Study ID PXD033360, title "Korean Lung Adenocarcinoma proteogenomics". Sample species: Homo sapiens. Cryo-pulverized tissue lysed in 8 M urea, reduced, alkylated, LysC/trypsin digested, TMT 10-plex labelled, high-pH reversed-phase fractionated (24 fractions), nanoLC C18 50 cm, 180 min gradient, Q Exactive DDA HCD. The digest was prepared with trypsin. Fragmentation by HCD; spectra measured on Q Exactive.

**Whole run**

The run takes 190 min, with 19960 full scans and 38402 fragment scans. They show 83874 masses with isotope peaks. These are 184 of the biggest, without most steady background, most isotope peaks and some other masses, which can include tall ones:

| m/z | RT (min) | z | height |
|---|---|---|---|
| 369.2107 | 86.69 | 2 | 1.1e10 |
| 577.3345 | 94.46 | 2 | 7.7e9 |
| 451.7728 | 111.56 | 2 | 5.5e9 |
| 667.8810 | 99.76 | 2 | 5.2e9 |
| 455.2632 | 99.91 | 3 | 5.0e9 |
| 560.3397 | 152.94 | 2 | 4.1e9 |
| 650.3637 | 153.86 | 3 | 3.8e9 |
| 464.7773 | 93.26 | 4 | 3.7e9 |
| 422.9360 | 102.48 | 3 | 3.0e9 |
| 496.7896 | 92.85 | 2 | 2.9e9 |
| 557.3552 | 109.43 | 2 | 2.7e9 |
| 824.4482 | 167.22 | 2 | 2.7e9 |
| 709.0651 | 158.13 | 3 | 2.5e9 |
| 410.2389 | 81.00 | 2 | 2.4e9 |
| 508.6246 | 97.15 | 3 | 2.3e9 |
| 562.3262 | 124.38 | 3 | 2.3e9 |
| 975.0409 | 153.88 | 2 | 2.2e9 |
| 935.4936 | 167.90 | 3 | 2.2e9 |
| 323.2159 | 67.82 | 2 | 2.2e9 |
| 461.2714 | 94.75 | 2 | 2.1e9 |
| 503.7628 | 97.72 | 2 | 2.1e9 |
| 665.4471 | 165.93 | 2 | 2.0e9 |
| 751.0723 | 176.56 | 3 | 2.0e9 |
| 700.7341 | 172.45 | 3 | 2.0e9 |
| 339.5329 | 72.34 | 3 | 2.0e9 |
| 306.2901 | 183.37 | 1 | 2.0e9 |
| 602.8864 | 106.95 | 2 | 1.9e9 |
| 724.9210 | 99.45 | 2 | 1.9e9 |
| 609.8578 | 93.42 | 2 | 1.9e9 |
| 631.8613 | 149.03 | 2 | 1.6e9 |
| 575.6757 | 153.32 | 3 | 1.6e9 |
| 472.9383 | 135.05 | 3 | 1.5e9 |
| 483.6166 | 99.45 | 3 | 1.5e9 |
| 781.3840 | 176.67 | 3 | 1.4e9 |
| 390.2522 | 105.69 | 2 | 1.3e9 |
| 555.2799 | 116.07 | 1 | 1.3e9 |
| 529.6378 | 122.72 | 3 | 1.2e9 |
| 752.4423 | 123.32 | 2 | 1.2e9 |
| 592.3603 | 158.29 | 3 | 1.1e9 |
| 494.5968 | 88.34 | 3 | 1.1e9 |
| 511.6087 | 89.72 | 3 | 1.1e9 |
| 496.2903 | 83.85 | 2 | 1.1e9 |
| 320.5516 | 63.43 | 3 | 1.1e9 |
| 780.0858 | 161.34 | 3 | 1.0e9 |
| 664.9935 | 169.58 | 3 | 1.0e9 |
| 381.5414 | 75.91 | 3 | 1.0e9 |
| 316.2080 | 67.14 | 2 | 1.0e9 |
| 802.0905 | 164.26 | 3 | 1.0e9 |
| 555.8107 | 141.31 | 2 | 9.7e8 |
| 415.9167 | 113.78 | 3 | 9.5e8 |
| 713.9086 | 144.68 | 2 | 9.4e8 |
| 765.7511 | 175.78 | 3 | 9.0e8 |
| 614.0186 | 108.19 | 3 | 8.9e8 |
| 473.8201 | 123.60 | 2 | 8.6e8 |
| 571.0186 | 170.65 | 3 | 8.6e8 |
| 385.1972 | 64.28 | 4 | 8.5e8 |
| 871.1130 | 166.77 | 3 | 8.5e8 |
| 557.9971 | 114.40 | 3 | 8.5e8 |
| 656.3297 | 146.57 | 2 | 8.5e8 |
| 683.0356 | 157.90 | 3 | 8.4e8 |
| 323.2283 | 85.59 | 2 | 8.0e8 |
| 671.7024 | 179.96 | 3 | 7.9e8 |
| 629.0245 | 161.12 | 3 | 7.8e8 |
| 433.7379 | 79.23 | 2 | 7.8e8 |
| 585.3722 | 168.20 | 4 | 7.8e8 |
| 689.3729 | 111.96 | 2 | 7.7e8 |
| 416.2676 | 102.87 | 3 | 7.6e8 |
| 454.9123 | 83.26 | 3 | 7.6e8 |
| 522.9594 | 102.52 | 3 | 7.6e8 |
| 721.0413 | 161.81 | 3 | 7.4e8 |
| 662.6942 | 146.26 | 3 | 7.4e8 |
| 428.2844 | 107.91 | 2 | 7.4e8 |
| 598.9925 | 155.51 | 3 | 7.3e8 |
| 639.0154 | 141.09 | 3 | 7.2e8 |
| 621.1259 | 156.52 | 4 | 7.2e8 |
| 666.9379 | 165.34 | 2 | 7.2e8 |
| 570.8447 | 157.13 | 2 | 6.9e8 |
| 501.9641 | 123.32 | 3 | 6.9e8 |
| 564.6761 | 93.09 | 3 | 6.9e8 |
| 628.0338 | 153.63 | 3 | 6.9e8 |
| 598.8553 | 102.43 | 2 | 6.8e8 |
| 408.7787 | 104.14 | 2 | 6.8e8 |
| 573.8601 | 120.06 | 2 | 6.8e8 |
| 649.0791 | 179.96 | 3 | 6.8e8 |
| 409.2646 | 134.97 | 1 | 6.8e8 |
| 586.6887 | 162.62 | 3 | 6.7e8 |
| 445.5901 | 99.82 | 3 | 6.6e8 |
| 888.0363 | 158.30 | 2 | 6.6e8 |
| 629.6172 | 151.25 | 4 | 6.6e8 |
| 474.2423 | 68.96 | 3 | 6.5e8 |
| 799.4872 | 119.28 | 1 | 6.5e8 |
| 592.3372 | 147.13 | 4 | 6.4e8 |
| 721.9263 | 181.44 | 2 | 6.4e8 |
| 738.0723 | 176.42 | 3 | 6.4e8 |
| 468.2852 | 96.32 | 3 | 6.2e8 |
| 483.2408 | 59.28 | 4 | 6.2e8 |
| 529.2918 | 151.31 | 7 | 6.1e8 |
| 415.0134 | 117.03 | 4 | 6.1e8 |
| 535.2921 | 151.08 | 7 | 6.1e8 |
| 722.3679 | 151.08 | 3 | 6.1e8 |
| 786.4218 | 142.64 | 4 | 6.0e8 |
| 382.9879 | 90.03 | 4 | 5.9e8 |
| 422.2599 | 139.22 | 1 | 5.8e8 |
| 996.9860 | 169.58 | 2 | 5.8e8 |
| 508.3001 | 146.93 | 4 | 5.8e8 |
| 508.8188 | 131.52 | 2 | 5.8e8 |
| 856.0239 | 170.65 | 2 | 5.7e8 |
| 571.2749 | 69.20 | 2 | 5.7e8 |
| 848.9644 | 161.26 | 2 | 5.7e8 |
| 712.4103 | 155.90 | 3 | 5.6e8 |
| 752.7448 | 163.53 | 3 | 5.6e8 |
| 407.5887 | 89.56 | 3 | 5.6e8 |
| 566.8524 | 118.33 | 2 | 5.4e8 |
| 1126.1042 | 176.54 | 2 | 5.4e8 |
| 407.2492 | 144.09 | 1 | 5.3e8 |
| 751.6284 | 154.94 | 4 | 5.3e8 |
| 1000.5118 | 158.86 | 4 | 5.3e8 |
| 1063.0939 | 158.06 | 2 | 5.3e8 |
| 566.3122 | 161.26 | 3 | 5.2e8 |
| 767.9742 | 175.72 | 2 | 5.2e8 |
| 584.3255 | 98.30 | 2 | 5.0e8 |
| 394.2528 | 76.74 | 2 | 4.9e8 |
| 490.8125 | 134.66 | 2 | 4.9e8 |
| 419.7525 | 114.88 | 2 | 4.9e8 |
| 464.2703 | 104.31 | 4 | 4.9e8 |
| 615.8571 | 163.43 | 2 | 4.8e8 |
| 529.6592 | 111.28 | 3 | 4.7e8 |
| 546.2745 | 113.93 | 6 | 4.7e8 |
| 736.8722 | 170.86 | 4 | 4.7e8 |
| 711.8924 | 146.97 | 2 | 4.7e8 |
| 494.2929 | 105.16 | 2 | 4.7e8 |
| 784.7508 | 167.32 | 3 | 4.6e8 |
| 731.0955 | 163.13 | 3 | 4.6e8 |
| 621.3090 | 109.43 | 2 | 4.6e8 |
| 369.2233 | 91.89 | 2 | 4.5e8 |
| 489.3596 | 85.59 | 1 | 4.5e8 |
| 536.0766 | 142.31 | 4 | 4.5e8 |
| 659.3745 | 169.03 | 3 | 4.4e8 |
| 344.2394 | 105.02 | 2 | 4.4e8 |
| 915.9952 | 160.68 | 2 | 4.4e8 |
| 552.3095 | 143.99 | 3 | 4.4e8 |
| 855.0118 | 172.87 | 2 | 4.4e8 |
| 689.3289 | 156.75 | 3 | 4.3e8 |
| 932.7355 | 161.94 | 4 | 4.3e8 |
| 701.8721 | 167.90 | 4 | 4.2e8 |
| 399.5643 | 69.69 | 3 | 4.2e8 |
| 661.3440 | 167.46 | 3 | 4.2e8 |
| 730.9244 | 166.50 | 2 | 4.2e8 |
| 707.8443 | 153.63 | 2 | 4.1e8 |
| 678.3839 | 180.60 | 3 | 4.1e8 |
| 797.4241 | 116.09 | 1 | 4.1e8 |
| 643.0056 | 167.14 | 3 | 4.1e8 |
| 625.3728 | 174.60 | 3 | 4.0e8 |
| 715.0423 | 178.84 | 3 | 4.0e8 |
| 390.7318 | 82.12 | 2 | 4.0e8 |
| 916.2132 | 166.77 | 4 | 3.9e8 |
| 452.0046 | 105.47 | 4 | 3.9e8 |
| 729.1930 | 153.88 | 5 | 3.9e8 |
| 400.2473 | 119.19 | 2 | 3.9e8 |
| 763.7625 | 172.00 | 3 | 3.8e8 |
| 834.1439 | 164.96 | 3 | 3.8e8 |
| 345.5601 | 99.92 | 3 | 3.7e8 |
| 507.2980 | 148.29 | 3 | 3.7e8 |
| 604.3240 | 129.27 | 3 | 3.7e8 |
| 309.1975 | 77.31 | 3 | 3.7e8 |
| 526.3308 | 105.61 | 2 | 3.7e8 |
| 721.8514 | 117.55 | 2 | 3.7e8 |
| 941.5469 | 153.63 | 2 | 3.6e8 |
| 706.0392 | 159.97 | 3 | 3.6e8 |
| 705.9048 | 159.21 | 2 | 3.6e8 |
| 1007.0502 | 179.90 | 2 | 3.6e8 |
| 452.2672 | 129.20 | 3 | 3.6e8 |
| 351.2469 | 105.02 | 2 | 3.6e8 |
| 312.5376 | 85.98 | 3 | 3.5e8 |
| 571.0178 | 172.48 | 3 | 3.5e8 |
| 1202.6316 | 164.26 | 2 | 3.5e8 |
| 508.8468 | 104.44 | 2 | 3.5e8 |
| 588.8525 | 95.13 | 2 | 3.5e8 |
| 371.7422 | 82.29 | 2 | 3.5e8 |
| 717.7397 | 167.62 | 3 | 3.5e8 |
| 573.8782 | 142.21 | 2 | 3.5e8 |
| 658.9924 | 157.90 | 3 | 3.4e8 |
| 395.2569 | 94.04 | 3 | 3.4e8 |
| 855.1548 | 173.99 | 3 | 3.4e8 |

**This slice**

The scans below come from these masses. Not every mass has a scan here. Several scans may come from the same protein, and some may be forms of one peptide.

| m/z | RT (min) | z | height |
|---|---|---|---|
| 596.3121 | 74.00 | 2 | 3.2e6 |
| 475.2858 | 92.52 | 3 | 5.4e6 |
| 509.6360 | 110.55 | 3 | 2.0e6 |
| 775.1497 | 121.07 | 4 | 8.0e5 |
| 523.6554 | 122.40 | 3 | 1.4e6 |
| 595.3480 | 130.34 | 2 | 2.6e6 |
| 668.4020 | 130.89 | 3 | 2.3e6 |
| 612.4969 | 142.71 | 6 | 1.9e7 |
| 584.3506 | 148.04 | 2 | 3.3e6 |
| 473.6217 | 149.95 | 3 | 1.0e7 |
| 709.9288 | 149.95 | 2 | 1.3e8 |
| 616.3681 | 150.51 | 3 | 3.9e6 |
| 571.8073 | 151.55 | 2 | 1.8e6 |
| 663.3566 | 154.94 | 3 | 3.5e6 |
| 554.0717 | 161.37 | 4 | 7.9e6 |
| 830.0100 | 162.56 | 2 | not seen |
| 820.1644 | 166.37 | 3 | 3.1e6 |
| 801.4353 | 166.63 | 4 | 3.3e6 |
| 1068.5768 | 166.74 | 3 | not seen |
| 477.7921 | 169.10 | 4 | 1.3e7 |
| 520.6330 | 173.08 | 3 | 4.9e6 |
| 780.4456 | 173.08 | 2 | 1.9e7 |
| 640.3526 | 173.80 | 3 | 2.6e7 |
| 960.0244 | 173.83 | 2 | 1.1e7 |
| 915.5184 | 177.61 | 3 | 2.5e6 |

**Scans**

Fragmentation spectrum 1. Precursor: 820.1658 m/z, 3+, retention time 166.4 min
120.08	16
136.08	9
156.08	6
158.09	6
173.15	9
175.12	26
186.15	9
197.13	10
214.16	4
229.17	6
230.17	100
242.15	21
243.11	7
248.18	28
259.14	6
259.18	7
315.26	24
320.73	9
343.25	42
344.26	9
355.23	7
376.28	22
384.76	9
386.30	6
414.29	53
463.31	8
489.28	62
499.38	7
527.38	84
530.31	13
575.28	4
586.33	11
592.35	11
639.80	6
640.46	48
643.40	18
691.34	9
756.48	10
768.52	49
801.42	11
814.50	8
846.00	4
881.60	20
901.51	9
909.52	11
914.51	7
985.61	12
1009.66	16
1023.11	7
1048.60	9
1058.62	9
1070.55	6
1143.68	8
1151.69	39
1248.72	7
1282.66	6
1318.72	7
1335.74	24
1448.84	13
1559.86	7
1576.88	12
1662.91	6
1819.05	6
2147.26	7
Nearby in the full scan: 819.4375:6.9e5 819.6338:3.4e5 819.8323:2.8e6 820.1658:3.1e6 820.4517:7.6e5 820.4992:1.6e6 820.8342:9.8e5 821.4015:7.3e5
Proposed peptide: (tmt)-LALIQLQISSIK(tmt)SDNVTR via the M+1 peak (0.99)
Protein: Omega-amidase NIT2 (NIT2, Q9NQR4)
Fragment matches: y1 at 175.12; y4 at 489.28; y6 at 691.34; y7 at 1048.60; y9 at 1248.72; y10 at 1335.74; y11 at 1448.84; y12 at 1576.88; y14++ at 909.52; b1 at 343.25; b2 at 414.29; b3 at 527.38; b4 at 640.46; b5 at 768.52; b6 at 881.60; b7 at 1009.66; y1-NH3 at 158.09; y2-NH3 at 259.14; y10-NH3 at 1318.72; y12-NH3 at 1559.86; a1 at 315.26; a2 at 386.30; a3 at 499.38; IQ-CO internal at 214.16; IQ internal at 242.15; LIQ internal at 355.23; whole tag at 230.17

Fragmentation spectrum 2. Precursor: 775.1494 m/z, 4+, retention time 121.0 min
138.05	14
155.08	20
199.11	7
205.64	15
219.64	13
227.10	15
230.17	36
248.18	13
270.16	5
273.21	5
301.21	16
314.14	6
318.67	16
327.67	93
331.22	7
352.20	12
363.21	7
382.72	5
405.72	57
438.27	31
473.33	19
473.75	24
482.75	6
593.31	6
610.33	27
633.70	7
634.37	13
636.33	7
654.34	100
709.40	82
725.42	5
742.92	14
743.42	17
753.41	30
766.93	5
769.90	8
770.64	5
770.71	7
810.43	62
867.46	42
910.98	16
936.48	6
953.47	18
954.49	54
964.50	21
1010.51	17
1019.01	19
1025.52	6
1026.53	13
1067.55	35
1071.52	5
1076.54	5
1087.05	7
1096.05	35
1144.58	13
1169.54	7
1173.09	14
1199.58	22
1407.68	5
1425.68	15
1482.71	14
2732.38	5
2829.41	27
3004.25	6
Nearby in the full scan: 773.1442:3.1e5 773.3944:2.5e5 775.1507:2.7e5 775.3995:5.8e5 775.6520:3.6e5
Proposed peptide: (tmt)-AHTDVGPGPESSPVLVRTDEDVPSGPPR (0.99)
Protein: Receptor-type tyrosine-protein phosphatase F (PTPRF, P10586)
Fragment matches: y6 at 610.33; y7 at 709.40; y9 at 953.47; y11 at 1169.54; y16++ at 867.46; y17++ at 910.98; y18++ at 954.49; y19++ at 1019.01; y20++ at 1067.55; y21++ at 1096.05; y22++ at 1144.58; y23++ at 1173.09; b1 at 301.21; b2 at 438.27; b2++ at 219.64; b3++ at 270.16; b4 at 654.34; b4++ at 327.67; b5 at 753.41; b6 at 810.43; b6++ at 405.72; b8 at 964.50; b8++ at 482.75; y3-NH3 at 352.20; y6-NH3 at 593.31; y13-NH3 at 1407.68; y19-NH3++ at 1010.51; y21-H2O++ at 1087.05; b4-H2O at 636.33; b4-H2O++ at 318.67; b8-H2O++ at 473.75; a1 at 273.21; a5 at 725.42; p-H2O++++ at 770.64; GP internal at 155.08; PE-CO internal at 199.11; PE internal at 227.10; PES internal at 314.14; whole tag at 230.17

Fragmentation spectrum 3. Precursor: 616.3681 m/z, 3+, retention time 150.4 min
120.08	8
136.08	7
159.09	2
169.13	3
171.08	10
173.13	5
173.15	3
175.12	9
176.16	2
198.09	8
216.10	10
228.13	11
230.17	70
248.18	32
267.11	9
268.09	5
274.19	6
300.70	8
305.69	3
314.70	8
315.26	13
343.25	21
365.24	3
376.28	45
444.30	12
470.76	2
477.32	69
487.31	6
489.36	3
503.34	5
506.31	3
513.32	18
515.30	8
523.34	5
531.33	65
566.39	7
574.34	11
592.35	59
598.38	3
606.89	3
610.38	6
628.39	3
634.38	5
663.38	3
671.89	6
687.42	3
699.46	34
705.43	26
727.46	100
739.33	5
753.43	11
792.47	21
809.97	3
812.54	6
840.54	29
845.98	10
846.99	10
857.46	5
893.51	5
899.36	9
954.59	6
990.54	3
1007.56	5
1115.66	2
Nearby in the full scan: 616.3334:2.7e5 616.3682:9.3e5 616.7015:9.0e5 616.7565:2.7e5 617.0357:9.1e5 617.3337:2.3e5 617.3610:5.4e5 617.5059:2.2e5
Proposed peptide: (tmt)-LTSPVINTSLDTK(tmt) (0.99)
Protein: Ankyrin repeat domain-containing protein 13A (ANKRD13A, Q8IZ07)
Fragment matches: y1 at 376.28; y2 at 477.32; y3 at 592.35; y4 at 705.43; y5 at 792.47; y6 at 893.51; y7 at 1007.56; b1 at 343.25; b2 at 444.30; b3 at 531.33; b4 at 628.39; b5 at 727.46; b6 at 840.54; b7 at 954.59; y3-H2O at 574.34; y4-H2O at 687.42; y7-NH3 at 990.54; b3-H2O at 513.32; a1 at 315.26; a3 at 503.34; a5 at 699.46; a6 at 812.54; NT-H2O internal at 198.09; NT internal at 216.10; IN internal at 228.13; whole tag at 230.17

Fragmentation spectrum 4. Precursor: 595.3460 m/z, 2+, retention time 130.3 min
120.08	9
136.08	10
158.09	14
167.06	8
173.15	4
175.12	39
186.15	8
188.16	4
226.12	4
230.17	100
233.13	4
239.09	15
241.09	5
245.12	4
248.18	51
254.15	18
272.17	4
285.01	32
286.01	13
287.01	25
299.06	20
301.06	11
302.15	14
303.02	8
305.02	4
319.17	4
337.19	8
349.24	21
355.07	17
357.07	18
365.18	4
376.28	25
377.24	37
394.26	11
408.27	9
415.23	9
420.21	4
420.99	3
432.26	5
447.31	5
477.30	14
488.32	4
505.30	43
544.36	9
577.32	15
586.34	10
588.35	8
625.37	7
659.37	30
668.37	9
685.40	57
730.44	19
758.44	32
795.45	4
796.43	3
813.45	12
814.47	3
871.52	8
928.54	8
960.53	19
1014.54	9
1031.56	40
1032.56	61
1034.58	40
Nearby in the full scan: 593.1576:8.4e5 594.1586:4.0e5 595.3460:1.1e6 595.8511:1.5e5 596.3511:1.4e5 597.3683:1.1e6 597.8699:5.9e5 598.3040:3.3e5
Proposed peptide: (tmt)-FQPGVLGSR (0.99)
Protein: Uncharacterized protein KIAA1671 (KIAA1671, Q9BY89)
Fragment matches: y1 at 175.12; y3 at 319.17; y4 at 432.26; y6 at 588.35; y7 at 685.40; y8 at 813.45; b1 at 377.24; b2 at 505.30; b4 at 659.37; b5 at 758.44; b6 at 871.52; b7 at 928.54; y1-NH3 at 158.09; y2-NH3 at 245.12; y3-NH3 at 302.15; y4-NH3 at 415.23; y7-NH3 at 668.37; y8-H2O at 795.45; y8-NH3 at 796.43; a1 at 349.24; a2 at 477.30; a5 at 730.44; p-H2O++ at 586.34; PGV internal at 254.15; imm(F) at 120.08; whole tag at 230.17

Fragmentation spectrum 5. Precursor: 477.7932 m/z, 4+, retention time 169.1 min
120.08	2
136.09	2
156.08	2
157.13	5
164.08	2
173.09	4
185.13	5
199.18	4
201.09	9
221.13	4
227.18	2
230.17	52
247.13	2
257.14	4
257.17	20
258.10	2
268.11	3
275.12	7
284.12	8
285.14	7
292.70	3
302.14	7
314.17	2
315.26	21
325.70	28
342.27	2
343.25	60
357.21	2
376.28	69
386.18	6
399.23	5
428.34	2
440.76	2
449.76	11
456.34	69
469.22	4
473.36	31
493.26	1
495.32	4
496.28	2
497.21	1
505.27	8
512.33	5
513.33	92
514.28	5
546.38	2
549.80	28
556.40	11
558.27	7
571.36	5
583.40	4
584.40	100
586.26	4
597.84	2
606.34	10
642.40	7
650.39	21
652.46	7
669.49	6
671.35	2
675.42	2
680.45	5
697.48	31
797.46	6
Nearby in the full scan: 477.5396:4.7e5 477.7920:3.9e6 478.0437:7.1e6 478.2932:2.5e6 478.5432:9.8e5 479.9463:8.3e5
Proposed peptide: (tmt)-ILQLLAETFHHK(tmt) (0.99)
Protein: tRNA (34-2'-O)-methyltransferase regulator WDR6 (WDR6, Q9NNW5)
Fragment matches: y1 at 376.28; y2 at 513.33; y2++ at 257.17; y3 at 650.39; y3++ at 325.70; y4 at 797.46; y4++ at 399.23; y5++ at 449.76; y6++ at 514.28; y7++ at 549.80; y8++ at 606.34; b1 at 343.25; b2 at 456.34; b3 at 584.40; b4 at 697.48; y2-H2O at 495.32; y5-H2O++ at 440.76; y6-H2O++ at 505.27; b4-NH3 at 680.45; a1 at 315.26; a2 at 428.34; a3 at 556.40; a4 at 669.49; LA-CO internal at 157.13; AE-CO internal at 173.09; LA internal at 185.13; LL-CO internal at 199.18; AE internal at 201.09; LL internal at 227.18; HH-CO internal at 247.13; FH-CO internal at 257.14; HH internal at 275.12; AET-H2O internal at 284.12; FH internal at 285.14; AET internal at 302.14; LAE internal at 314.17; TFH internal at 386.18; imm(F) at 120.08; whole tag at 230.17

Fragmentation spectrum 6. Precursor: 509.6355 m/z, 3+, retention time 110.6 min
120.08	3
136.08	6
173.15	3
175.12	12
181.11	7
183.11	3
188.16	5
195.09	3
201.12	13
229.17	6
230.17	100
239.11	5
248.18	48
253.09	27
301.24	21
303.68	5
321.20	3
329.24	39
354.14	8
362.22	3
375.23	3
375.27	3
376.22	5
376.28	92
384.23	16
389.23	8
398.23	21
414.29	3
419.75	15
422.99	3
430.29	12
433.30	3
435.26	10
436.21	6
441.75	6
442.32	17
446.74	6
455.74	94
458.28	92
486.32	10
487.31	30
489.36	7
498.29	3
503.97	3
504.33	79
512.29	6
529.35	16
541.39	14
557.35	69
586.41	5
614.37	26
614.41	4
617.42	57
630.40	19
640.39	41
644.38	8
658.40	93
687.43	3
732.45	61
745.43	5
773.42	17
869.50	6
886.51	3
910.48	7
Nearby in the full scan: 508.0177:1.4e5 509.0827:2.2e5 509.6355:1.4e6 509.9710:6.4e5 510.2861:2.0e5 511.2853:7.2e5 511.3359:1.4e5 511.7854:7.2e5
Proposed peptide: (tmt)-VEVTHDLQK(tmt) (0.99)
Protein: Serpin H1 (SERPINH1, P50454)
Fragment matches: y1 at 376.28; y2 at 504.33; y3 at 617.42; y4 at 732.45; y5 at 869.50; y5++ at 435.26; b1 at 329.24; b2 at 458.28; b3 at 557.35; b4 at 658.40; b5++ at 398.23; b6 at 910.48; b6++ at 455.74; b7++ at 512.29; y2-H2O at 486.32; y2-NH3 at 487.31; b4-H2O at 640.39; b5-H2O++ at 389.23; b6-H2O++ at 446.74; a1 at 301.24; a2 at 430.29; a3 at 529.35; a4 at 630.40; p-NH3+++ at 503.97; VT-H2O internal at 183.11; VT internal at 201.12; TH internal at 239.11; HD internal at 253.09; THD internal at 354.14; whole tag at 230.17

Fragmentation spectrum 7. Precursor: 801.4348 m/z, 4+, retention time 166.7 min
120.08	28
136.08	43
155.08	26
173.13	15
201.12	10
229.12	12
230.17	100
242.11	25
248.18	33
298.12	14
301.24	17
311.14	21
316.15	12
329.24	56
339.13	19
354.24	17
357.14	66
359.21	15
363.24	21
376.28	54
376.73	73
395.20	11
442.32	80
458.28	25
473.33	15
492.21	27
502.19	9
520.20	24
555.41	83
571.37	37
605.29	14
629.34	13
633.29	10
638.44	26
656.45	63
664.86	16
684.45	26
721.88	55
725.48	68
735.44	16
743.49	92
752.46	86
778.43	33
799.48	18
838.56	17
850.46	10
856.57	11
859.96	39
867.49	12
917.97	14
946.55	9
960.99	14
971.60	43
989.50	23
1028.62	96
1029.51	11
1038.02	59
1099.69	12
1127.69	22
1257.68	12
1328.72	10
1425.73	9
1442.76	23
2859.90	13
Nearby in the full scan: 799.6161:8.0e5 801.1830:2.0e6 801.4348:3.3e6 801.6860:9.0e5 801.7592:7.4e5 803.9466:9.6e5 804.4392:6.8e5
Proposed peptide: (tmt)-VILTSIDGVPGSDYINANYIDGYRK(tmt) via the M+1 peak (0.99)
Protein: Receptor-type tyrosine-protein phosphatase F (PTPRF, P10586)
Fragment matches: y1 at 376.28; y4 at 752.46; y4++ at 376.73; y5 at 867.49; y8 at 1257.68; y8++ at 629.34; y9 at 1328.72; y9++ at 664.86; y10 at 1442.76; y10++ at 721.88; y11++ at 778.43; y12++ at 859.96; y14++ at 960.99; y15++ at 989.50; y16++ at 1038.02; b1 at 329.24; b2 at 442.32; b3 at 555.41; b4 at 656.45; b5 at 743.49; b6 at 856.57; b7 at 971.60; b8 at 1028.62; b9 at 1127.69; y4-NH3 at 735.44; y5-NH3 at 850.46; y10-NH3 at 1425.73; y16-NH3++ at 1029.51; b4-H2O at 638.44; b5-H2O at 725.48; b6-H2O at 838.56; a1 at 301.24; a9 at 1099.69; PG internal at 155.08; SI-CO internal at 173.13; SI internal at 201.12; ID internal at 229.12; PGS internal at 242.11; SID internal at 316.15; PGSD internal at 357.14; PGSDY internal at 520.20; PGSDYI internal at 633.29; imm(Y) at 136.08; whole tag at 230.17

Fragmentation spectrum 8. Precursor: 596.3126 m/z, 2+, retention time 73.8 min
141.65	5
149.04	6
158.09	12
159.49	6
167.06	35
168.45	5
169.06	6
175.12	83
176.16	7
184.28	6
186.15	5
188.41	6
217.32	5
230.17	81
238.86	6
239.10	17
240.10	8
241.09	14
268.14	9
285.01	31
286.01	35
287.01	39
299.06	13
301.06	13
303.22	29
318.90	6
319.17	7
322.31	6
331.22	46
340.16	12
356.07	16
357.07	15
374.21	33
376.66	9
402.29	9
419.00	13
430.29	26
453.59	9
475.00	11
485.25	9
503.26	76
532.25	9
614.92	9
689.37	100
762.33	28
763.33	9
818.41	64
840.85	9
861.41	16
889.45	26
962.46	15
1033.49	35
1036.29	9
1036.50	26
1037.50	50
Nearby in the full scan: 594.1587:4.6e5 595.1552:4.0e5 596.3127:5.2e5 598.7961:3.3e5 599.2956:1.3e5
Proposed peptide: (tmt)-TVGSDEAQR (0.99)
Protein: Succinate dehydrogenase assembly factor 3, mitochondrial (SDHAF3, Q9NRP4)
Fragment matches: y1 at 175.12; y3 at 374.21; y4 at 503.26; y7 at 762.33; y8 at 861.41; b1 at 331.22; b2 at 430.29; b5 at 689.37; b6 at 818.41; b7 at 889.45; y1-NH3 at 158.09; y4-H2O at 485.25; a1 at 303.22; a2 at 402.29; whole tag at 230.17

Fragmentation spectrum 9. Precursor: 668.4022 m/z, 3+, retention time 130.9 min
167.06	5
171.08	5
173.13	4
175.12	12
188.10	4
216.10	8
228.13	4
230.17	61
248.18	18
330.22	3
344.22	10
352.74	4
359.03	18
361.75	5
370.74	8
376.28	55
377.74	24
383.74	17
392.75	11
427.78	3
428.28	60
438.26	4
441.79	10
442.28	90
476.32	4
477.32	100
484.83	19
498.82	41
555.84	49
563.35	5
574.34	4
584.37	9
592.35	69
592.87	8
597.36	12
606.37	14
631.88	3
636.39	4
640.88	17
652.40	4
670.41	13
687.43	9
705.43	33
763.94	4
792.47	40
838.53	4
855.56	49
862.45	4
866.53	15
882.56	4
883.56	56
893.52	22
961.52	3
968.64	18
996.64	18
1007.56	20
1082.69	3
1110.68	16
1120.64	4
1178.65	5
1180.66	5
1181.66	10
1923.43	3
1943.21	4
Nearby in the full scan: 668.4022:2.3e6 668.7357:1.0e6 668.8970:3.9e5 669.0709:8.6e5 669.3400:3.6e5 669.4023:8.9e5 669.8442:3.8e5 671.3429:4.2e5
Relative to scan 3, the neutral mass is about 156.10 Da heavier. Recurring here: that scan's y1, y2, y3, y4, y5, y6 and y7. Moved by the same mass: scan 3's b3 to 687.43 (b4 here), b5 to 883.56 (b6 here), b6 to 996.64 (b7 here), b7 to 1110.68 (b8 here).
Proposed peptide: (tmt)-RLTSPVINTSLDTK(tmt) (0.99)
Protein: Ankyrin repeat domain-containing protein 13A (ANKRD13A, Q8IZ07)
Fragment matches: y1 at 376.28; y2 at 477.32; y3 at 592.35; y4 at 705.43; y5 at 792.47; y6 at 893.52; y7 at 1007.56; y8 at 1120.64; b4 at 687.43; b4++ at 344.22; b5++ at 392.75; b6 at 883.56; b6++ at 442.28; b7 at 996.64; b7++ at 498.82; b8 at 1110.68; b8++ at 555.84; b9++ at 606.37; b12++ at 763.94; y3-H2O at 574.34; y6-H2O++ at 438.26; b4-NH3 at 670.41; b5-H2O++ at 383.74; b6-NH3 at 866.53; b9-H2O++ at 597.36; b10-H2O++ at 640.88; a6 at 855.56; a7 at 968.64; a8 at 1082.69; NT-CO internal at 188.10; NT internal at 216.10; IN internal at 228.13; whole tag at 230.17

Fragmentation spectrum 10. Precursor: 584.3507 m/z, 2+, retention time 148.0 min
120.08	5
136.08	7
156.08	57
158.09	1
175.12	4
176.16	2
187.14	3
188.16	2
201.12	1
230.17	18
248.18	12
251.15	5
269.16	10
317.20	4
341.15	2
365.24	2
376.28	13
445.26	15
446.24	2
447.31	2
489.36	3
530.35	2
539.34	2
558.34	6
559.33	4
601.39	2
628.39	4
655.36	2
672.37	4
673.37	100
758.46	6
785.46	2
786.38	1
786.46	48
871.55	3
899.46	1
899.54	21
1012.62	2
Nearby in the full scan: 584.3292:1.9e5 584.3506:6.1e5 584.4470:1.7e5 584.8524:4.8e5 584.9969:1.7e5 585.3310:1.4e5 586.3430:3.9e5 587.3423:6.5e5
Proposed peptide: (tmt)-SQLDIIIH (0.99)
Protein: X-ray repair cross-complementing protein 5 (XRCC5, P13010)
Fragment matches: y1 at 156.08; y2 at 269.16; b1 at 317.20; b2 at 445.26; b3 at 558.34; b4 at 673.37; b5 at 786.46; b6 at 899.54; b7 at 1012.62; y2-H2O at 251.15; b4-H2O at 655.36; a3 at 530.35; a5 at 758.46; a6 at 871.55; whole tag at 230.17

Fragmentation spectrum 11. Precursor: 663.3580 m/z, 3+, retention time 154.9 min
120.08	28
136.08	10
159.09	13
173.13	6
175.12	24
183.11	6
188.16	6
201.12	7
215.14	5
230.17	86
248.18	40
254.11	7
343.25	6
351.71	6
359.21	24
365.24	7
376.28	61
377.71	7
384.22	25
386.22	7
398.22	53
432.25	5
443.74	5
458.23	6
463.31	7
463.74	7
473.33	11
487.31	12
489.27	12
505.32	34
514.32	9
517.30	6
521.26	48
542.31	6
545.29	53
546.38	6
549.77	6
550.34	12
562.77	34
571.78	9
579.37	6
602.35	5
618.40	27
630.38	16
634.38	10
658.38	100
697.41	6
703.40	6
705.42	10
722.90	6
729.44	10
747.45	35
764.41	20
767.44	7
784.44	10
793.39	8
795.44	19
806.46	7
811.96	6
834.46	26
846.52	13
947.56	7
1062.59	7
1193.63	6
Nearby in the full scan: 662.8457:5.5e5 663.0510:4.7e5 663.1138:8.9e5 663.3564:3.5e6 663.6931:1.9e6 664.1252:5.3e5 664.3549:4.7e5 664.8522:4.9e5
Proposed peptide: (tmt)-EWLHMDTVELEK(tmt) (0.99)
Protein: RNA polymerase II-associated protein 1 (RPAP1, Q9BWH6)
Fragment matches: y1 at 376.28; y2 at 505.32; y3 at 618.40; y4 at 747.45; y5 at 846.52; y6 at 947.56; y7 at 1062.59; y8 at 1193.63; b1 at 359.21; b2 at 545.29; b3 at 658.38; b4 at 795.44; b4++ at 398.22; b5++ at 463.74; b6++ at 521.26; b7++ at 571.78; y2-H2O at 487.31; y4-H2O at 729.44; b7-H2O++ at 562.77; a2 at 517.30; a3 at 630.38; a4 at 767.44; TV-CO internal at 173.13; TV-H2O internal at 183.11; TV internal at 201.12; imm(W) at 159.09; whole tag at 230.17

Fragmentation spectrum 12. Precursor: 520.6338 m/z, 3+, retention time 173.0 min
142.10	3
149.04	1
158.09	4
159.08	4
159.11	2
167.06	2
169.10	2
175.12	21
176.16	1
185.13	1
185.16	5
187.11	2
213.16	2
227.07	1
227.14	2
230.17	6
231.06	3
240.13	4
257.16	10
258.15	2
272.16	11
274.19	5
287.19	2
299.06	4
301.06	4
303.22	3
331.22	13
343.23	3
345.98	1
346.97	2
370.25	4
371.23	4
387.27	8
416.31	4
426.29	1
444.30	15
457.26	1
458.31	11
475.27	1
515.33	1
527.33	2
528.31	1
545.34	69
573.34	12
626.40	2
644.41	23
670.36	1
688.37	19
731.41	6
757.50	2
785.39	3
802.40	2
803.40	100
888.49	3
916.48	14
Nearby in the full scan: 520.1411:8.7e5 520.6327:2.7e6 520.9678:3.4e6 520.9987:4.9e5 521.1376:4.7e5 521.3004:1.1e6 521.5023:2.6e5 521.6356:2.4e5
Proposed peptide: (tmt)-TIEDDLVSALVR (0.99)
Protein: Pseudouridylate synthase 1 homolog (PUS1, Q9Y606)
Fragment matches: y1 at 175.12; y2 at 274.19; y3 at 387.27; y4 at 458.31; y5 at 545.34; y6 at 644.41; y7 at 757.50; b1 at 331.22; b2 at 444.30; b3 at 573.34; b4 at 688.37; b5 at 803.40; b6 at 916.48; y1-NH3 at 158.09; y2-NH3 at 257.16; y3-NH3 at 370.25; y5-H2O at 527.33; y5-NH3 at 528.31; y6-H2O at 626.40; b2-H2O at 426.29; b4-H2O at 670.36; b5-H2O at 785.39; a1 at 303.22; a2 at 416.31; a6 at 888.49; SA internal at 159.08; VS-CO internal at 159.11; VS-H2O internal at 169.10; AL internal at 185.13; LV-CO internal at 185.16; VS internal at 187.11; LV internal at 213.16; DD internal at 231.06; VSA-H2O internal at 240.13; VSA internal at 258.15; SAL internal at 272.16; LVSA internal at 371.23; whole tag at 230.17

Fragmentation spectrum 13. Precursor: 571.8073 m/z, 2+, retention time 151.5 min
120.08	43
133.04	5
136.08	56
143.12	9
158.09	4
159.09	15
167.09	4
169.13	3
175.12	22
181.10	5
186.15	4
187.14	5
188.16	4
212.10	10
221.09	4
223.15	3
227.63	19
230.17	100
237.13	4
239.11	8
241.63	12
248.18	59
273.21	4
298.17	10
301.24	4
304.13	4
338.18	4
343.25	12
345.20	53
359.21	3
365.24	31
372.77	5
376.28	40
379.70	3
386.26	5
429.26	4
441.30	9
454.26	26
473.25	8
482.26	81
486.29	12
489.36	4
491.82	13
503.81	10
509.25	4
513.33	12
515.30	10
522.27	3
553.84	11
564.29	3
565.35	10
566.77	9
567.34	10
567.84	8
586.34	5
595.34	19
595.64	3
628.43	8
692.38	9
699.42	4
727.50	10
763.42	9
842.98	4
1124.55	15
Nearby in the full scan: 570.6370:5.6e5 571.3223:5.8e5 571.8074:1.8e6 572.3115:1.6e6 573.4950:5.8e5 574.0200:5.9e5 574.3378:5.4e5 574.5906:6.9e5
Proposed peptide: no peptide assigned

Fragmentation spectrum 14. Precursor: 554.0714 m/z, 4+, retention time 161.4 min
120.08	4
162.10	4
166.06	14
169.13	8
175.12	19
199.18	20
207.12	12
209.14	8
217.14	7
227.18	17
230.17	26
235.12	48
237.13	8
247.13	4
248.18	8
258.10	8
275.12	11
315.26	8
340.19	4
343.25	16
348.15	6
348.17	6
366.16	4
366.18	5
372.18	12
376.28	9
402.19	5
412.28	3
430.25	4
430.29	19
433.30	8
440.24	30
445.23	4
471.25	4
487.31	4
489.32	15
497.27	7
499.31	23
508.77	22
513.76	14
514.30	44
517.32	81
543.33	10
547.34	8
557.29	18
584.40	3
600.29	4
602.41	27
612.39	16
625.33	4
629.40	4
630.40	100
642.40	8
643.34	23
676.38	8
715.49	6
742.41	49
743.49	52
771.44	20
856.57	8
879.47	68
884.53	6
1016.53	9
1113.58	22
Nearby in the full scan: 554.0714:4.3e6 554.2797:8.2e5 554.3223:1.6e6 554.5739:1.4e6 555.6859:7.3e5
Proposed peptide: (tmt)-LSSLIILMPHHVEPLER (0.99)
Protein: Serpin H1 (SERPINH1, P50454)
Fragment matches: y1 at 175.12; y4 at 514.30; y5 at 643.34; y6 at 742.41; y7 at 879.47; y7++ at 440.24; y8 at 1016.53; y8++ at 508.77; y9 at 1113.58; y9++ at 557.29; b1 at 343.25; b2 at 430.29; b3 at 517.32; b4 at 630.40; b5 at 743.49; b6 at 856.57; y4-NH3 at 497.27; y5-H2O at 625.33; b2-H2O at 412.28; b3-H2O at 499.31; b4-H2O at 612.39; a1 at 315.26; a3 at 489.32; a4 at 602.41; a5 at 715.49; LI-CO internal at 199.18; PH-CO internal at 207.12; HV-CO internal at 209.14; LI internal at 227.18; PH internal at 235.12; HV internal at 237.13; HH-CO internal at 247.13; HH internal at 275.12; EPL internal at 340.19; HVE-H2O internal at 348.17; MPH internal at 366.16; HVE internal at 366.18; PHH internal at 372.18; PHHV internal at 471.25; PHHVE internal at 600.29; whole tag at 230.17

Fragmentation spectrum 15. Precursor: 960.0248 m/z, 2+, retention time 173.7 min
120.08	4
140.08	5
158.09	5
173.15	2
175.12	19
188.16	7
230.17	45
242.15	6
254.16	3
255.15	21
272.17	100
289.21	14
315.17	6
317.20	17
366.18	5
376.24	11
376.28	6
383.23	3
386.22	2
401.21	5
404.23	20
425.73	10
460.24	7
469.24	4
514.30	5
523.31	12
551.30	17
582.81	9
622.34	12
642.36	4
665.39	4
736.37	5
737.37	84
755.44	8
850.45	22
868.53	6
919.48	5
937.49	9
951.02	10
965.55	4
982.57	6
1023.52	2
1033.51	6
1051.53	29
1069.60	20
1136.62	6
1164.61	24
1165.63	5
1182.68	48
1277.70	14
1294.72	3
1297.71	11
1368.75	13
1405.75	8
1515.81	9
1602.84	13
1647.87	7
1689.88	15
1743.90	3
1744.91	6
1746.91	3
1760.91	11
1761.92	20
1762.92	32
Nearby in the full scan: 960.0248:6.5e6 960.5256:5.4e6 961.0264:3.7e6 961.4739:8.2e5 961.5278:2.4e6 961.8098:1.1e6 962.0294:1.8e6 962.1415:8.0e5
Proposed peptide: (tmt)-SSFADISNLLQIEPR (0.99)
Protein: Mitochondrial import receptor subunit TOM34 (TOMM34, Q15785)
Fragment matches: y1 at 175.12; y2 at 272.17; y3 at 401.21; y4 at 514.30; y5 at 642.36; y6 at 755.44; y7 at 868.53; y8 at 982.57; y9 at 1069.60; y10 at 1182.68; y11 at 1297.71; y12 at 1368.75; y13 at 1515.81; y14 at 1602.84; b1 at 317.20; b2 at 404.23; b3 at 551.30; b4 at 622.34; b5 at 737.37; b6 at 850.45; b7 at 937.49; b8 at 1051.53; b9 at 1164.61; b10 at 1277.70; b11 at 1405.75; b13 at 1647.87; y1-NH3 at 158.09; y2-H2O at 254.16; y2-NH3 at 255.15; y8-NH3 at 965.55; b2-H2O at 386.22; b7-H2O at 919.48; b8-H2O at 1033.51; a1 at 289.21; a2 at 376.24; a3 at 523.31; a9 at 1136.62; p-H2O++ at 951.02; LQ internal at 242.15; ISN internal at 315.17; imm(F) at 120.08; whole tag at 230.17

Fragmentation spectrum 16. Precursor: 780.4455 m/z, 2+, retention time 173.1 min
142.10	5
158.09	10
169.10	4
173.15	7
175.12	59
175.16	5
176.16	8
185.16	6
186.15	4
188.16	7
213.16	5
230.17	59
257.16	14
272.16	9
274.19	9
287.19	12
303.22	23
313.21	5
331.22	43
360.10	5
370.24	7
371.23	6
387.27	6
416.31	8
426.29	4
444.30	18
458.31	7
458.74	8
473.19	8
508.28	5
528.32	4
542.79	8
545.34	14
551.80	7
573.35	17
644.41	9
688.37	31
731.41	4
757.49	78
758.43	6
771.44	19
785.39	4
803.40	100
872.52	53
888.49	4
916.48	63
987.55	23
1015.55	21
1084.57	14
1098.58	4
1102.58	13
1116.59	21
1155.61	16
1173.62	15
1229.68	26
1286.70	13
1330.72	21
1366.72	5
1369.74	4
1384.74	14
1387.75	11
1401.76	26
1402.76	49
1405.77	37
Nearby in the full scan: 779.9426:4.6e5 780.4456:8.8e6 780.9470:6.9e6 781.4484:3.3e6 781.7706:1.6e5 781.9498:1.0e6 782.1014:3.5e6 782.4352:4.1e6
The same neutral mass as scan 12, in a different charge state and at about the same time. Recurring here: that scan's b6, y1, y2, y3, y4, y5, y6 and y7.
Proposed peptide: (tmt)-TIEDDLVSALVR (0.99)
Protein: Pseudouridylate synthase 1 homolog (PUS1, Q9Y606)
Fragment matches: y1 at 175.12; y2 at 274.19; y3 at 387.27; y4 at 458.31; y5 at 545.34; y6 at 644.41; y7 at 757.49; y8 at 872.52; y9 at 987.55; y10 at 1116.59; y11 at 1229.68; b1 at 331.22; b2 at 444.30; b3 at 573.35; b4 at 688.37; b5 at 803.40; b6 at 916.48; b7 at 1015.55; b8 at 1102.58; b9 at 1173.62; b10 at 1286.70; y1-NH3 at 158.09; y2-NH3 at 257.16; y3-NH3 at 370.24; y5-NH3 at 528.32; y10-H2O at 1098.58; b2-H2O at 426.29; b5-H2O at 785.39; b8-H2O at 1084.57; b9-H2O at 1155.61; a1 at 303.22; a2 at 416.31; a6 at 888.49; p-H2O++ at 771.44; LV-CO internal at 185.16; LV internal at 213.16; SAL internal at 272.16; EDD internal at 360.10; LVSA internal at 371.23; IEDD internal at 473.19; whole tag at 230.17

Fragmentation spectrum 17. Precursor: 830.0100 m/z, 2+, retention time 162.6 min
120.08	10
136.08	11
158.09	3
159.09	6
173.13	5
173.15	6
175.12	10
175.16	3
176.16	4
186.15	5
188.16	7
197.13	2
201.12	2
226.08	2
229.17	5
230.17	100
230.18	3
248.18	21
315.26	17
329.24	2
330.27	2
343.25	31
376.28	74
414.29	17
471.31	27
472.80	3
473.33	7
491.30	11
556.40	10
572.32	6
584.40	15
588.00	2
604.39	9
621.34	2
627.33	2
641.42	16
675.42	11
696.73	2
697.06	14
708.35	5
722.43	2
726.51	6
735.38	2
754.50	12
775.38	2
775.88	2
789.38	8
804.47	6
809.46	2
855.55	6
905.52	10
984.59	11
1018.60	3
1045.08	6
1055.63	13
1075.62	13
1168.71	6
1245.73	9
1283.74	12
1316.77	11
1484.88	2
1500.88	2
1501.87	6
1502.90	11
Proposed peptide: (tmt)-LAGLGLTEAIDK(tmt) (0.99)
Protein: Serpin H1 (SERPINH1, P50454)
Fragment matches: y1 at 376.28; y2 at 491.30; y3 at 604.39; y4 at 675.42; y5 at 804.47; y6 at 905.52; y7 at 1018.60; y8 at 1075.62; y10 at 1245.73; y11 at 1316.77; b1 at 343.25; b2 at 414.29; b3 at 471.31; b4 at 584.40; b5 at 641.42; b6 at 754.50; b7 at 855.55; b8 at 984.59; b9 at 1055.63; b10 at 1168.71; b11 at 1283.74; a1 at 315.26; a4 at 556.40; a6 at 726.51; whole tag at 230.17

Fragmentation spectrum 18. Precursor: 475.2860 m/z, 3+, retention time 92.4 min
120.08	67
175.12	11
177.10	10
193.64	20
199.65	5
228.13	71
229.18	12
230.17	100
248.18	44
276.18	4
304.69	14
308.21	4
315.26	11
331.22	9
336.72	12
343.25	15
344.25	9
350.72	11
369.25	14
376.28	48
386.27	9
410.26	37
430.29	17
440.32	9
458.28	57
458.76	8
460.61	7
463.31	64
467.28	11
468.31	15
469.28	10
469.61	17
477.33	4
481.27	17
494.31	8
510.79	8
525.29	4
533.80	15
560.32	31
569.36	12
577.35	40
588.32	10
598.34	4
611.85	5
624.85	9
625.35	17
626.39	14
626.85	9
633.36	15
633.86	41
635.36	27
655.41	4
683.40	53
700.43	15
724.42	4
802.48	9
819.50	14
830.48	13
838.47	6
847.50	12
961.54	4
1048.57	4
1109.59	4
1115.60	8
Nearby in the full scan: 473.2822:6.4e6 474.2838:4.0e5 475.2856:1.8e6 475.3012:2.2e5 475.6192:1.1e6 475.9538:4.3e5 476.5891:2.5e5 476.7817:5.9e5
Proposed peptide: (tmt)-RVTGGFNSK(tmt) (0.99)
Protein: Pseudouridylate synthase 1 homolog (PUS1, Q9Y606)
Fragment matches: y1 at 376.28; y2 at 463.31; y3 at 577.35; y4 at 724.42; y6 at 838.47; b1 at 386.27; b1++ at 193.64; b5 at 700.43; b5++ at 350.72; b6 at 847.50; b7 at 961.54; b7++ at 481.27; b8 at 1048.57; y3-NH3 at 560.32; y8-H2O++ at 510.79; b2-NH3 at 468.31; b3-NH3 at 569.36; b4-NH3 at 626.39; b5-NH3 at 683.40; b6-NH3 at 830.48; a6 at 819.50; p-H2O+++ at 469.28; p-NH3+++ at 469.61; imm(F) at 120.08; whole tag at 230.17

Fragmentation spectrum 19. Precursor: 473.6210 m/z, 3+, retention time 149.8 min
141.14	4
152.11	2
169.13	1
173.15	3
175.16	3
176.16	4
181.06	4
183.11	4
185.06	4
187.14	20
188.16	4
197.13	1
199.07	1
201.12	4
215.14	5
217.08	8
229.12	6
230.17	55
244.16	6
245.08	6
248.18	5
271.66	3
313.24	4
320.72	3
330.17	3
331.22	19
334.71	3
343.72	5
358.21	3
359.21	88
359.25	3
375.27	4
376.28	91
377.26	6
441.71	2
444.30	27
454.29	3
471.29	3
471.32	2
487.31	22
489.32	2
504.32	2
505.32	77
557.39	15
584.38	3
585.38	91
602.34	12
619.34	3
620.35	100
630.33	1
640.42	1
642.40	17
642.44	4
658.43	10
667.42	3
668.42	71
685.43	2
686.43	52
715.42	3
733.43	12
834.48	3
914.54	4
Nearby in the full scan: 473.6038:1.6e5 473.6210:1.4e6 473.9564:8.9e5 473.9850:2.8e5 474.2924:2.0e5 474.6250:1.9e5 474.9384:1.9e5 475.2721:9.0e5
Proposed peptide: (tmt)-ELLTLDEK(tmt) (0.99)
Protein: Small ribosomal subunit protein uS4 (RPS9, P46781)
Fragment matches: y1 at 376.28; y2 at 505.32; y3 at 620.35; y4 at 733.43; y5 at 834.48; b1 at 359.21; b3 at 585.38; b4 at 686.43; b6 at 914.54; y1-NH3 at 359.25; y2-H2O at 487.31; y2-H2O++ at 244.16; y3-H2O at 602.34; y4-H2O at 715.42; y4-H2O++ at 358.21; b2-H2O at 454.29; b4-H2O at 668.42; a1 at 331.22; a2 at 444.30; a3 at 557.39; a4 at 658.43; LT-CO internal at 187.14; LT-H2O internal at 197.13; LD-CO internal at 201.12; LT internal at 215.14; DE-CO internal at 217.08; LD internal at 229.12; DE internal at 245.08; TLD internal at 330.17; whole tag at 230.17

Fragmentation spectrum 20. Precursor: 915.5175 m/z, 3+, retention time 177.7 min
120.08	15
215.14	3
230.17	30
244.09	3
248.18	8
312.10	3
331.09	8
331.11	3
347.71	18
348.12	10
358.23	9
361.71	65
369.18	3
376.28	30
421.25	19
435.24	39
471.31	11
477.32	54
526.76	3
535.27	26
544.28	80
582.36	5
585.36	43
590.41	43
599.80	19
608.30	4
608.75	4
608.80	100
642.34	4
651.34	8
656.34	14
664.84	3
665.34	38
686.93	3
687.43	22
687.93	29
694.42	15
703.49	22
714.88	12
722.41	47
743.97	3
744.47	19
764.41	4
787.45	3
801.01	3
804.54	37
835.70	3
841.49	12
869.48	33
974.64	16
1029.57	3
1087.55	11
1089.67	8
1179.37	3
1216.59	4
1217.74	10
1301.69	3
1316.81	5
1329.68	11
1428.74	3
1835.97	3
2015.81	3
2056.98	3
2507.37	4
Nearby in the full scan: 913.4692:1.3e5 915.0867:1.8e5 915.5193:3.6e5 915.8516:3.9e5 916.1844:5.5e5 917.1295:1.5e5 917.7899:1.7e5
Proposed peptide: (tmt)-QLNHFW(diox)EIVVQDGITLITK(tmt) (0.90)
Protein: X-ray repair cross-complementing protein 5 (XRCC5, P13010)
Fragment matches: y1 at 376.28; y2 at 477.32; y3 at 590.41; y4 at 703.49; y5 at 804.54; y7 at 974.64; y8 at 1089.67; y9 at 1217.74; y10 at 1316.81; b1 at 358.23; b2 at 471.31; b3 at 585.36; b4 at 722.41; b4++ at 361.71; b5 at 869.48; b5++ at 435.24; b6 at 1087.55; b6++ at 544.28; b7 at 1216.59; b7++ at 608.80; b8 at 1329.68; b8++ at 665.34; b9 at 1428.74; b9++ at 714.88; b10++ at 764.41; b6-H2O++ at 535.27; b7-H2O++ at 599.80; b8-H2O++ at 656.34; a4 at 694.42; a5 at 841.49; a8 at 1301.69; IT internal at 215.14; QD internal at 244.09; W(diox)E internal at 348.12; imm(F) at 120.08; whole tag at 230.17

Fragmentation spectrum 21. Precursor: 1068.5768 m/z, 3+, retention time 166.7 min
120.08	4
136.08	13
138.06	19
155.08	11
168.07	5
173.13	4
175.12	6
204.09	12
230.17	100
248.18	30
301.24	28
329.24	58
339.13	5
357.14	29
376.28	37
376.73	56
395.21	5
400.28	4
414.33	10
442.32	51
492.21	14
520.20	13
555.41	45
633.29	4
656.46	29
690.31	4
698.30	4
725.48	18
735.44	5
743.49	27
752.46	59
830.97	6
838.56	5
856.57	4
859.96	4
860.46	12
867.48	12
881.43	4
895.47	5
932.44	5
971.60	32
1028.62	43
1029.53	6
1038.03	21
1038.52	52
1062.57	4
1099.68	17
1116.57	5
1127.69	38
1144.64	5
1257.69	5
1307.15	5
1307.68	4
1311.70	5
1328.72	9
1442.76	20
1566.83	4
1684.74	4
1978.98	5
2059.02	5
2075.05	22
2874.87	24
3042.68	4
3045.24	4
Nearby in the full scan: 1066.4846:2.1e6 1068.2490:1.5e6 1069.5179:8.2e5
Proposed peptide: (tmt)-VILTSIDGVPGSDYINANYIDGYRK(tmt) via the M+2 peak (0.95)
Protein: Receptor-type tyrosine-protein phosphatase F (PTPRF, P10586)
Fragment matches: y1 at 376.28; y4 at 752.46; y4++ at 376.73; y5 at 867.48; y8 at 1257.69; y9 at 1328.72; y10 at 1442.76; y12++ at 859.96; y16 at 2075.05; y16++ at 1038.03; b1 at 329.24; b2 at 442.32; b3 at 555.41; b4 at 656.46; b5 at 743.49; b6 at 856.57; b7 at 971.60; b8 at 1028.62; b9 at 1127.69; y4-NH3 at 735.44; y9-NH3 at 1311.70; b5-H2O at 725.48; b6-H2O at 838.56; a1 at 301.24; a2 at 414.33; PG internal at 155.08; PGSD internal at 357.14; PGSDY internal at 520.20; PGSDYI internal at 633.29; imm(Y) at 136.08; whole tag at 230.17; y12++ iso1 at 860.46; y16++ iso1 at 1038.52

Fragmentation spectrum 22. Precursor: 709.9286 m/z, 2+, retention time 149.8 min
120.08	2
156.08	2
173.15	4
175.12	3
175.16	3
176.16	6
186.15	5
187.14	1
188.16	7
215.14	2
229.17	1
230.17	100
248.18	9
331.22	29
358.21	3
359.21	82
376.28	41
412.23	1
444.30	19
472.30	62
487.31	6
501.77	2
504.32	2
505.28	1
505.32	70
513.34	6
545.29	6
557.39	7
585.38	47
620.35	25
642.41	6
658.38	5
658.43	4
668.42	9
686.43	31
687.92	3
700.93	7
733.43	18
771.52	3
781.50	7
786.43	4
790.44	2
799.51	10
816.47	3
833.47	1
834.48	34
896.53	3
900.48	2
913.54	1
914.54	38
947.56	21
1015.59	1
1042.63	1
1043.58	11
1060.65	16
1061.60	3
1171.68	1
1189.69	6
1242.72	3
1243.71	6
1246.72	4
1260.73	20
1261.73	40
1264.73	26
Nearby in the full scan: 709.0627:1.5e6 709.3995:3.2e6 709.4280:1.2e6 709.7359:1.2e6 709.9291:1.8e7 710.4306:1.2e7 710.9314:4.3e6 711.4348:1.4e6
The same neutral mass as scan 19, in a different charge state and at about the same time. The peaks in common include that scan's b3, b4, b6, y1, y2, y3, y4 and y5.
Proposed peptide: (tmt)-ELLTLDEK(tmt) (0.99)
Protein: Small ribosomal subunit protein uS4 (RPS9, P46781)
Fragment matches: y1 at 376.28; y2 at 505.32; y3 at 620.35; y4 at 733.43; y5 at 834.48; y6 at 947.56; y7 at 1060.65; b1 at 359.21; b2 at 472.30; b3 at 585.38; b4 at 686.43; b5 at 799.51; b6 at 914.54; b7 at 1043.58; y2-H2O at 487.31; y4-H2O++ at 358.21; y5-H2O at 816.47; y7-H2O at 1042.63; b4-H2O at 668.42; b5-H2O at 781.50; b6-H2O at 896.53; a1 at 331.22; a2 at 444.30; a3 at 557.39; a4 at 658.43; a5 at 771.52; a7 at 1015.59; p-H2O++ at 700.93; LT-CO internal at 187.14; LT internal at 215.14; whole tag at 230.17

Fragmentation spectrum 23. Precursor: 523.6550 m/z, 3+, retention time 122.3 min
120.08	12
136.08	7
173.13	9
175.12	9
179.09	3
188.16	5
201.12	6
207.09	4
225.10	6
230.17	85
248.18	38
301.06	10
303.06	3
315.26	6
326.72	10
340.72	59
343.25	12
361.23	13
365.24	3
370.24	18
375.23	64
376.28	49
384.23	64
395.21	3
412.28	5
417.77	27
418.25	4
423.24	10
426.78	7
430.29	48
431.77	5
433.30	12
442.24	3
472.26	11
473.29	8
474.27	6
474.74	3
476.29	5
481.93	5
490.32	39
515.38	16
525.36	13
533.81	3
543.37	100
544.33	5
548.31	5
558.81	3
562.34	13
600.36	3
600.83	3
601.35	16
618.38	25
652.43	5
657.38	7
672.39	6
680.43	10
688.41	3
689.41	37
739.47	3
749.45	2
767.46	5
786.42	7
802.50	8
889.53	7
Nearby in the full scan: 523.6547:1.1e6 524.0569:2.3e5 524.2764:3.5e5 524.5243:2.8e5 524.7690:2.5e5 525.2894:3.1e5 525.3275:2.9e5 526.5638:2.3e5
Proposed peptide: (tmt)-LSLHSIAQNK(tmt) (0.99)
Protein: Guanine nucleotide exchange factor VAV2 (VAV2, P52735)
Fragment matches: y1 at 376.28; y2 at 490.32; y3 at 618.38; y4 at 689.41; y5 at 802.50; y6 at 889.53; b1 at 343.25; b2 at 430.29; b3 at 543.37; b4 at 680.43; b4++ at 340.72; b5 at 767.46; b5++ at 384.23; b7++ at 476.29; y2-NH3 at 473.29; y3-H2O at 600.36; y3-NH3 at 601.35; y4-NH3 at 672.39; b2-H2O at 412.28; b3-H2O at 525.36; b5-H2O at 749.45; b5-H2O++ at 375.23; b6-H2O++ at 431.77; a1 at 315.26; a3 at 515.38; a4 at 652.43; a5 at 739.47; SL-CO internal at 173.13; SL internal at 201.12; HS-H2O internal at 207.09; HS internal at 225.10; whole tag at 230.17

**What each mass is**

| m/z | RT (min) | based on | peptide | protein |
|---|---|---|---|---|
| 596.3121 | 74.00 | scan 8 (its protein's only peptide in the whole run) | (tmt)-TVGSDEAQR | SDHAF3 (rests on one peptide) |
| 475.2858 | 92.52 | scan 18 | (tmt)-RVTGGFNSK(tmt) | PUS1 |
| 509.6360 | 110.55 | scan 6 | (tmt)-VEVTHDLQK(tmt) | SERPINH1 |
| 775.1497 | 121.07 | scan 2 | (tmt)-AHTDVGPGPESSPVLVRTDEDVPSGPPR | PTPRF |
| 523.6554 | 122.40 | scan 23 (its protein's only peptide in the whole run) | (tmt)-LSLHSIAQNK(tmt) | VAV2 (rests on one peptide) |
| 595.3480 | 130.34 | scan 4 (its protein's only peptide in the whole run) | (tmt)-FQPGVLGSR | KIAA1671 (rests on one peptide) |
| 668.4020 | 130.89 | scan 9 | (tmt)-RLTSPVINTSLDTK(tmt) | ANKRD13A |
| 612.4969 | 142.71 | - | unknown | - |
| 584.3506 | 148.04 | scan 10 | (tmt)-SQLDIIIH | XRCC5 |
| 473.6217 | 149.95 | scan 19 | (tmt)-ELLTLDEK(tmt) | RPS9 |
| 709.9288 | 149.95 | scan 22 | (tmt)-ELLTLDEK(tmt) | RPS9 |
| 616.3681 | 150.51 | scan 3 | (tmt)-LTSPVINTSLDTK(tmt) | ANKRD13A |
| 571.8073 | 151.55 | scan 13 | unknown | - |
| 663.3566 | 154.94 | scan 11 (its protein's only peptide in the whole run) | (tmt)-EWLHMDTVELEK(tmt) | RPAP1 (rests on one peptide) |
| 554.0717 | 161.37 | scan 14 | (tmt)-LSSLIILMPHHVEPLER | SERPINH1 |
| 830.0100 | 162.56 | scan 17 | (tmt)-LAGLGLTEAIDK(tmt) | SERPINH1 |
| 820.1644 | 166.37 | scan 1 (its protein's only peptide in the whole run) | (tmt)-LALIQLQISSIK(tmt)SDNVTR via the M+1 peak | NIT2 (rests on one peptide) |
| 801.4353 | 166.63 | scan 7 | (tmt)-VILTSIDGVPGSDYINANYIDGYRK(tmt) via the M+1 peak | PTPRF |
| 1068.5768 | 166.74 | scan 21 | (tmt)-VILTSIDGVPGSDYINANYIDGYRK(tmt) via the M+2 peak | PTPRF |
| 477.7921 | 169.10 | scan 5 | (tmt)-ILQLLAETFHHK(tmt) | WDR6 |
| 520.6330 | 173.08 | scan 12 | (tmt)-TIEDDLVSALVR | PUS1 |
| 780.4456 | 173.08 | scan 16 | (tmt)-TIEDDLVSALVR | PUS1 |
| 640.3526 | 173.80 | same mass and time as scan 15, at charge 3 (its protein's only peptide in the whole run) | (tmt)-SSFADISNLLQIEPR | TOMM34 (rests on one peptide) |
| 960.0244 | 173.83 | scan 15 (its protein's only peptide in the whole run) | (tmt)-SSFADISNLLQIEPR | TOMM34 (rests on one peptide) |
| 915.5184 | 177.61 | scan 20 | (tmt)-QLNHFW(diox)EIVVQDGITLITK(tmt) | XRCC5 |

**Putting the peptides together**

- Scans 2, 7 and 21: 2 peptides of Receptor-type tyrosine-protein phosphatase F (PTPRF, P10586). These scans cover residues 686-713 and 1392-1416 of its 1907 residues.
- Scans 3 and 9: 2 peptides of Ankyrin repeat domain-containing protein 13A (ANKRD13A, Q8IZ07). These scans cover residues 226-239 of its 590 residues.
- Scans 6, 14 and 17: 3 peptides of Serpin H1 (SERPINH1, P50454). These scans cover residues 264-280, 311-319 and 321-332 of its 418 residues.
- Scans 10 and 20: 2 peptides of X-ray repair cross-complementing protein 5 (XRCC5, P13010). These scans cover residues 145-152 and 670-688 of its 732 residues.
- Scans 12, 16 and 18: 2 peptides of Pseudouridylate synthase 1 homolog (PUS1, Q9Y606). These scans cover residues 111-122 and 185-193 of its 427 residues.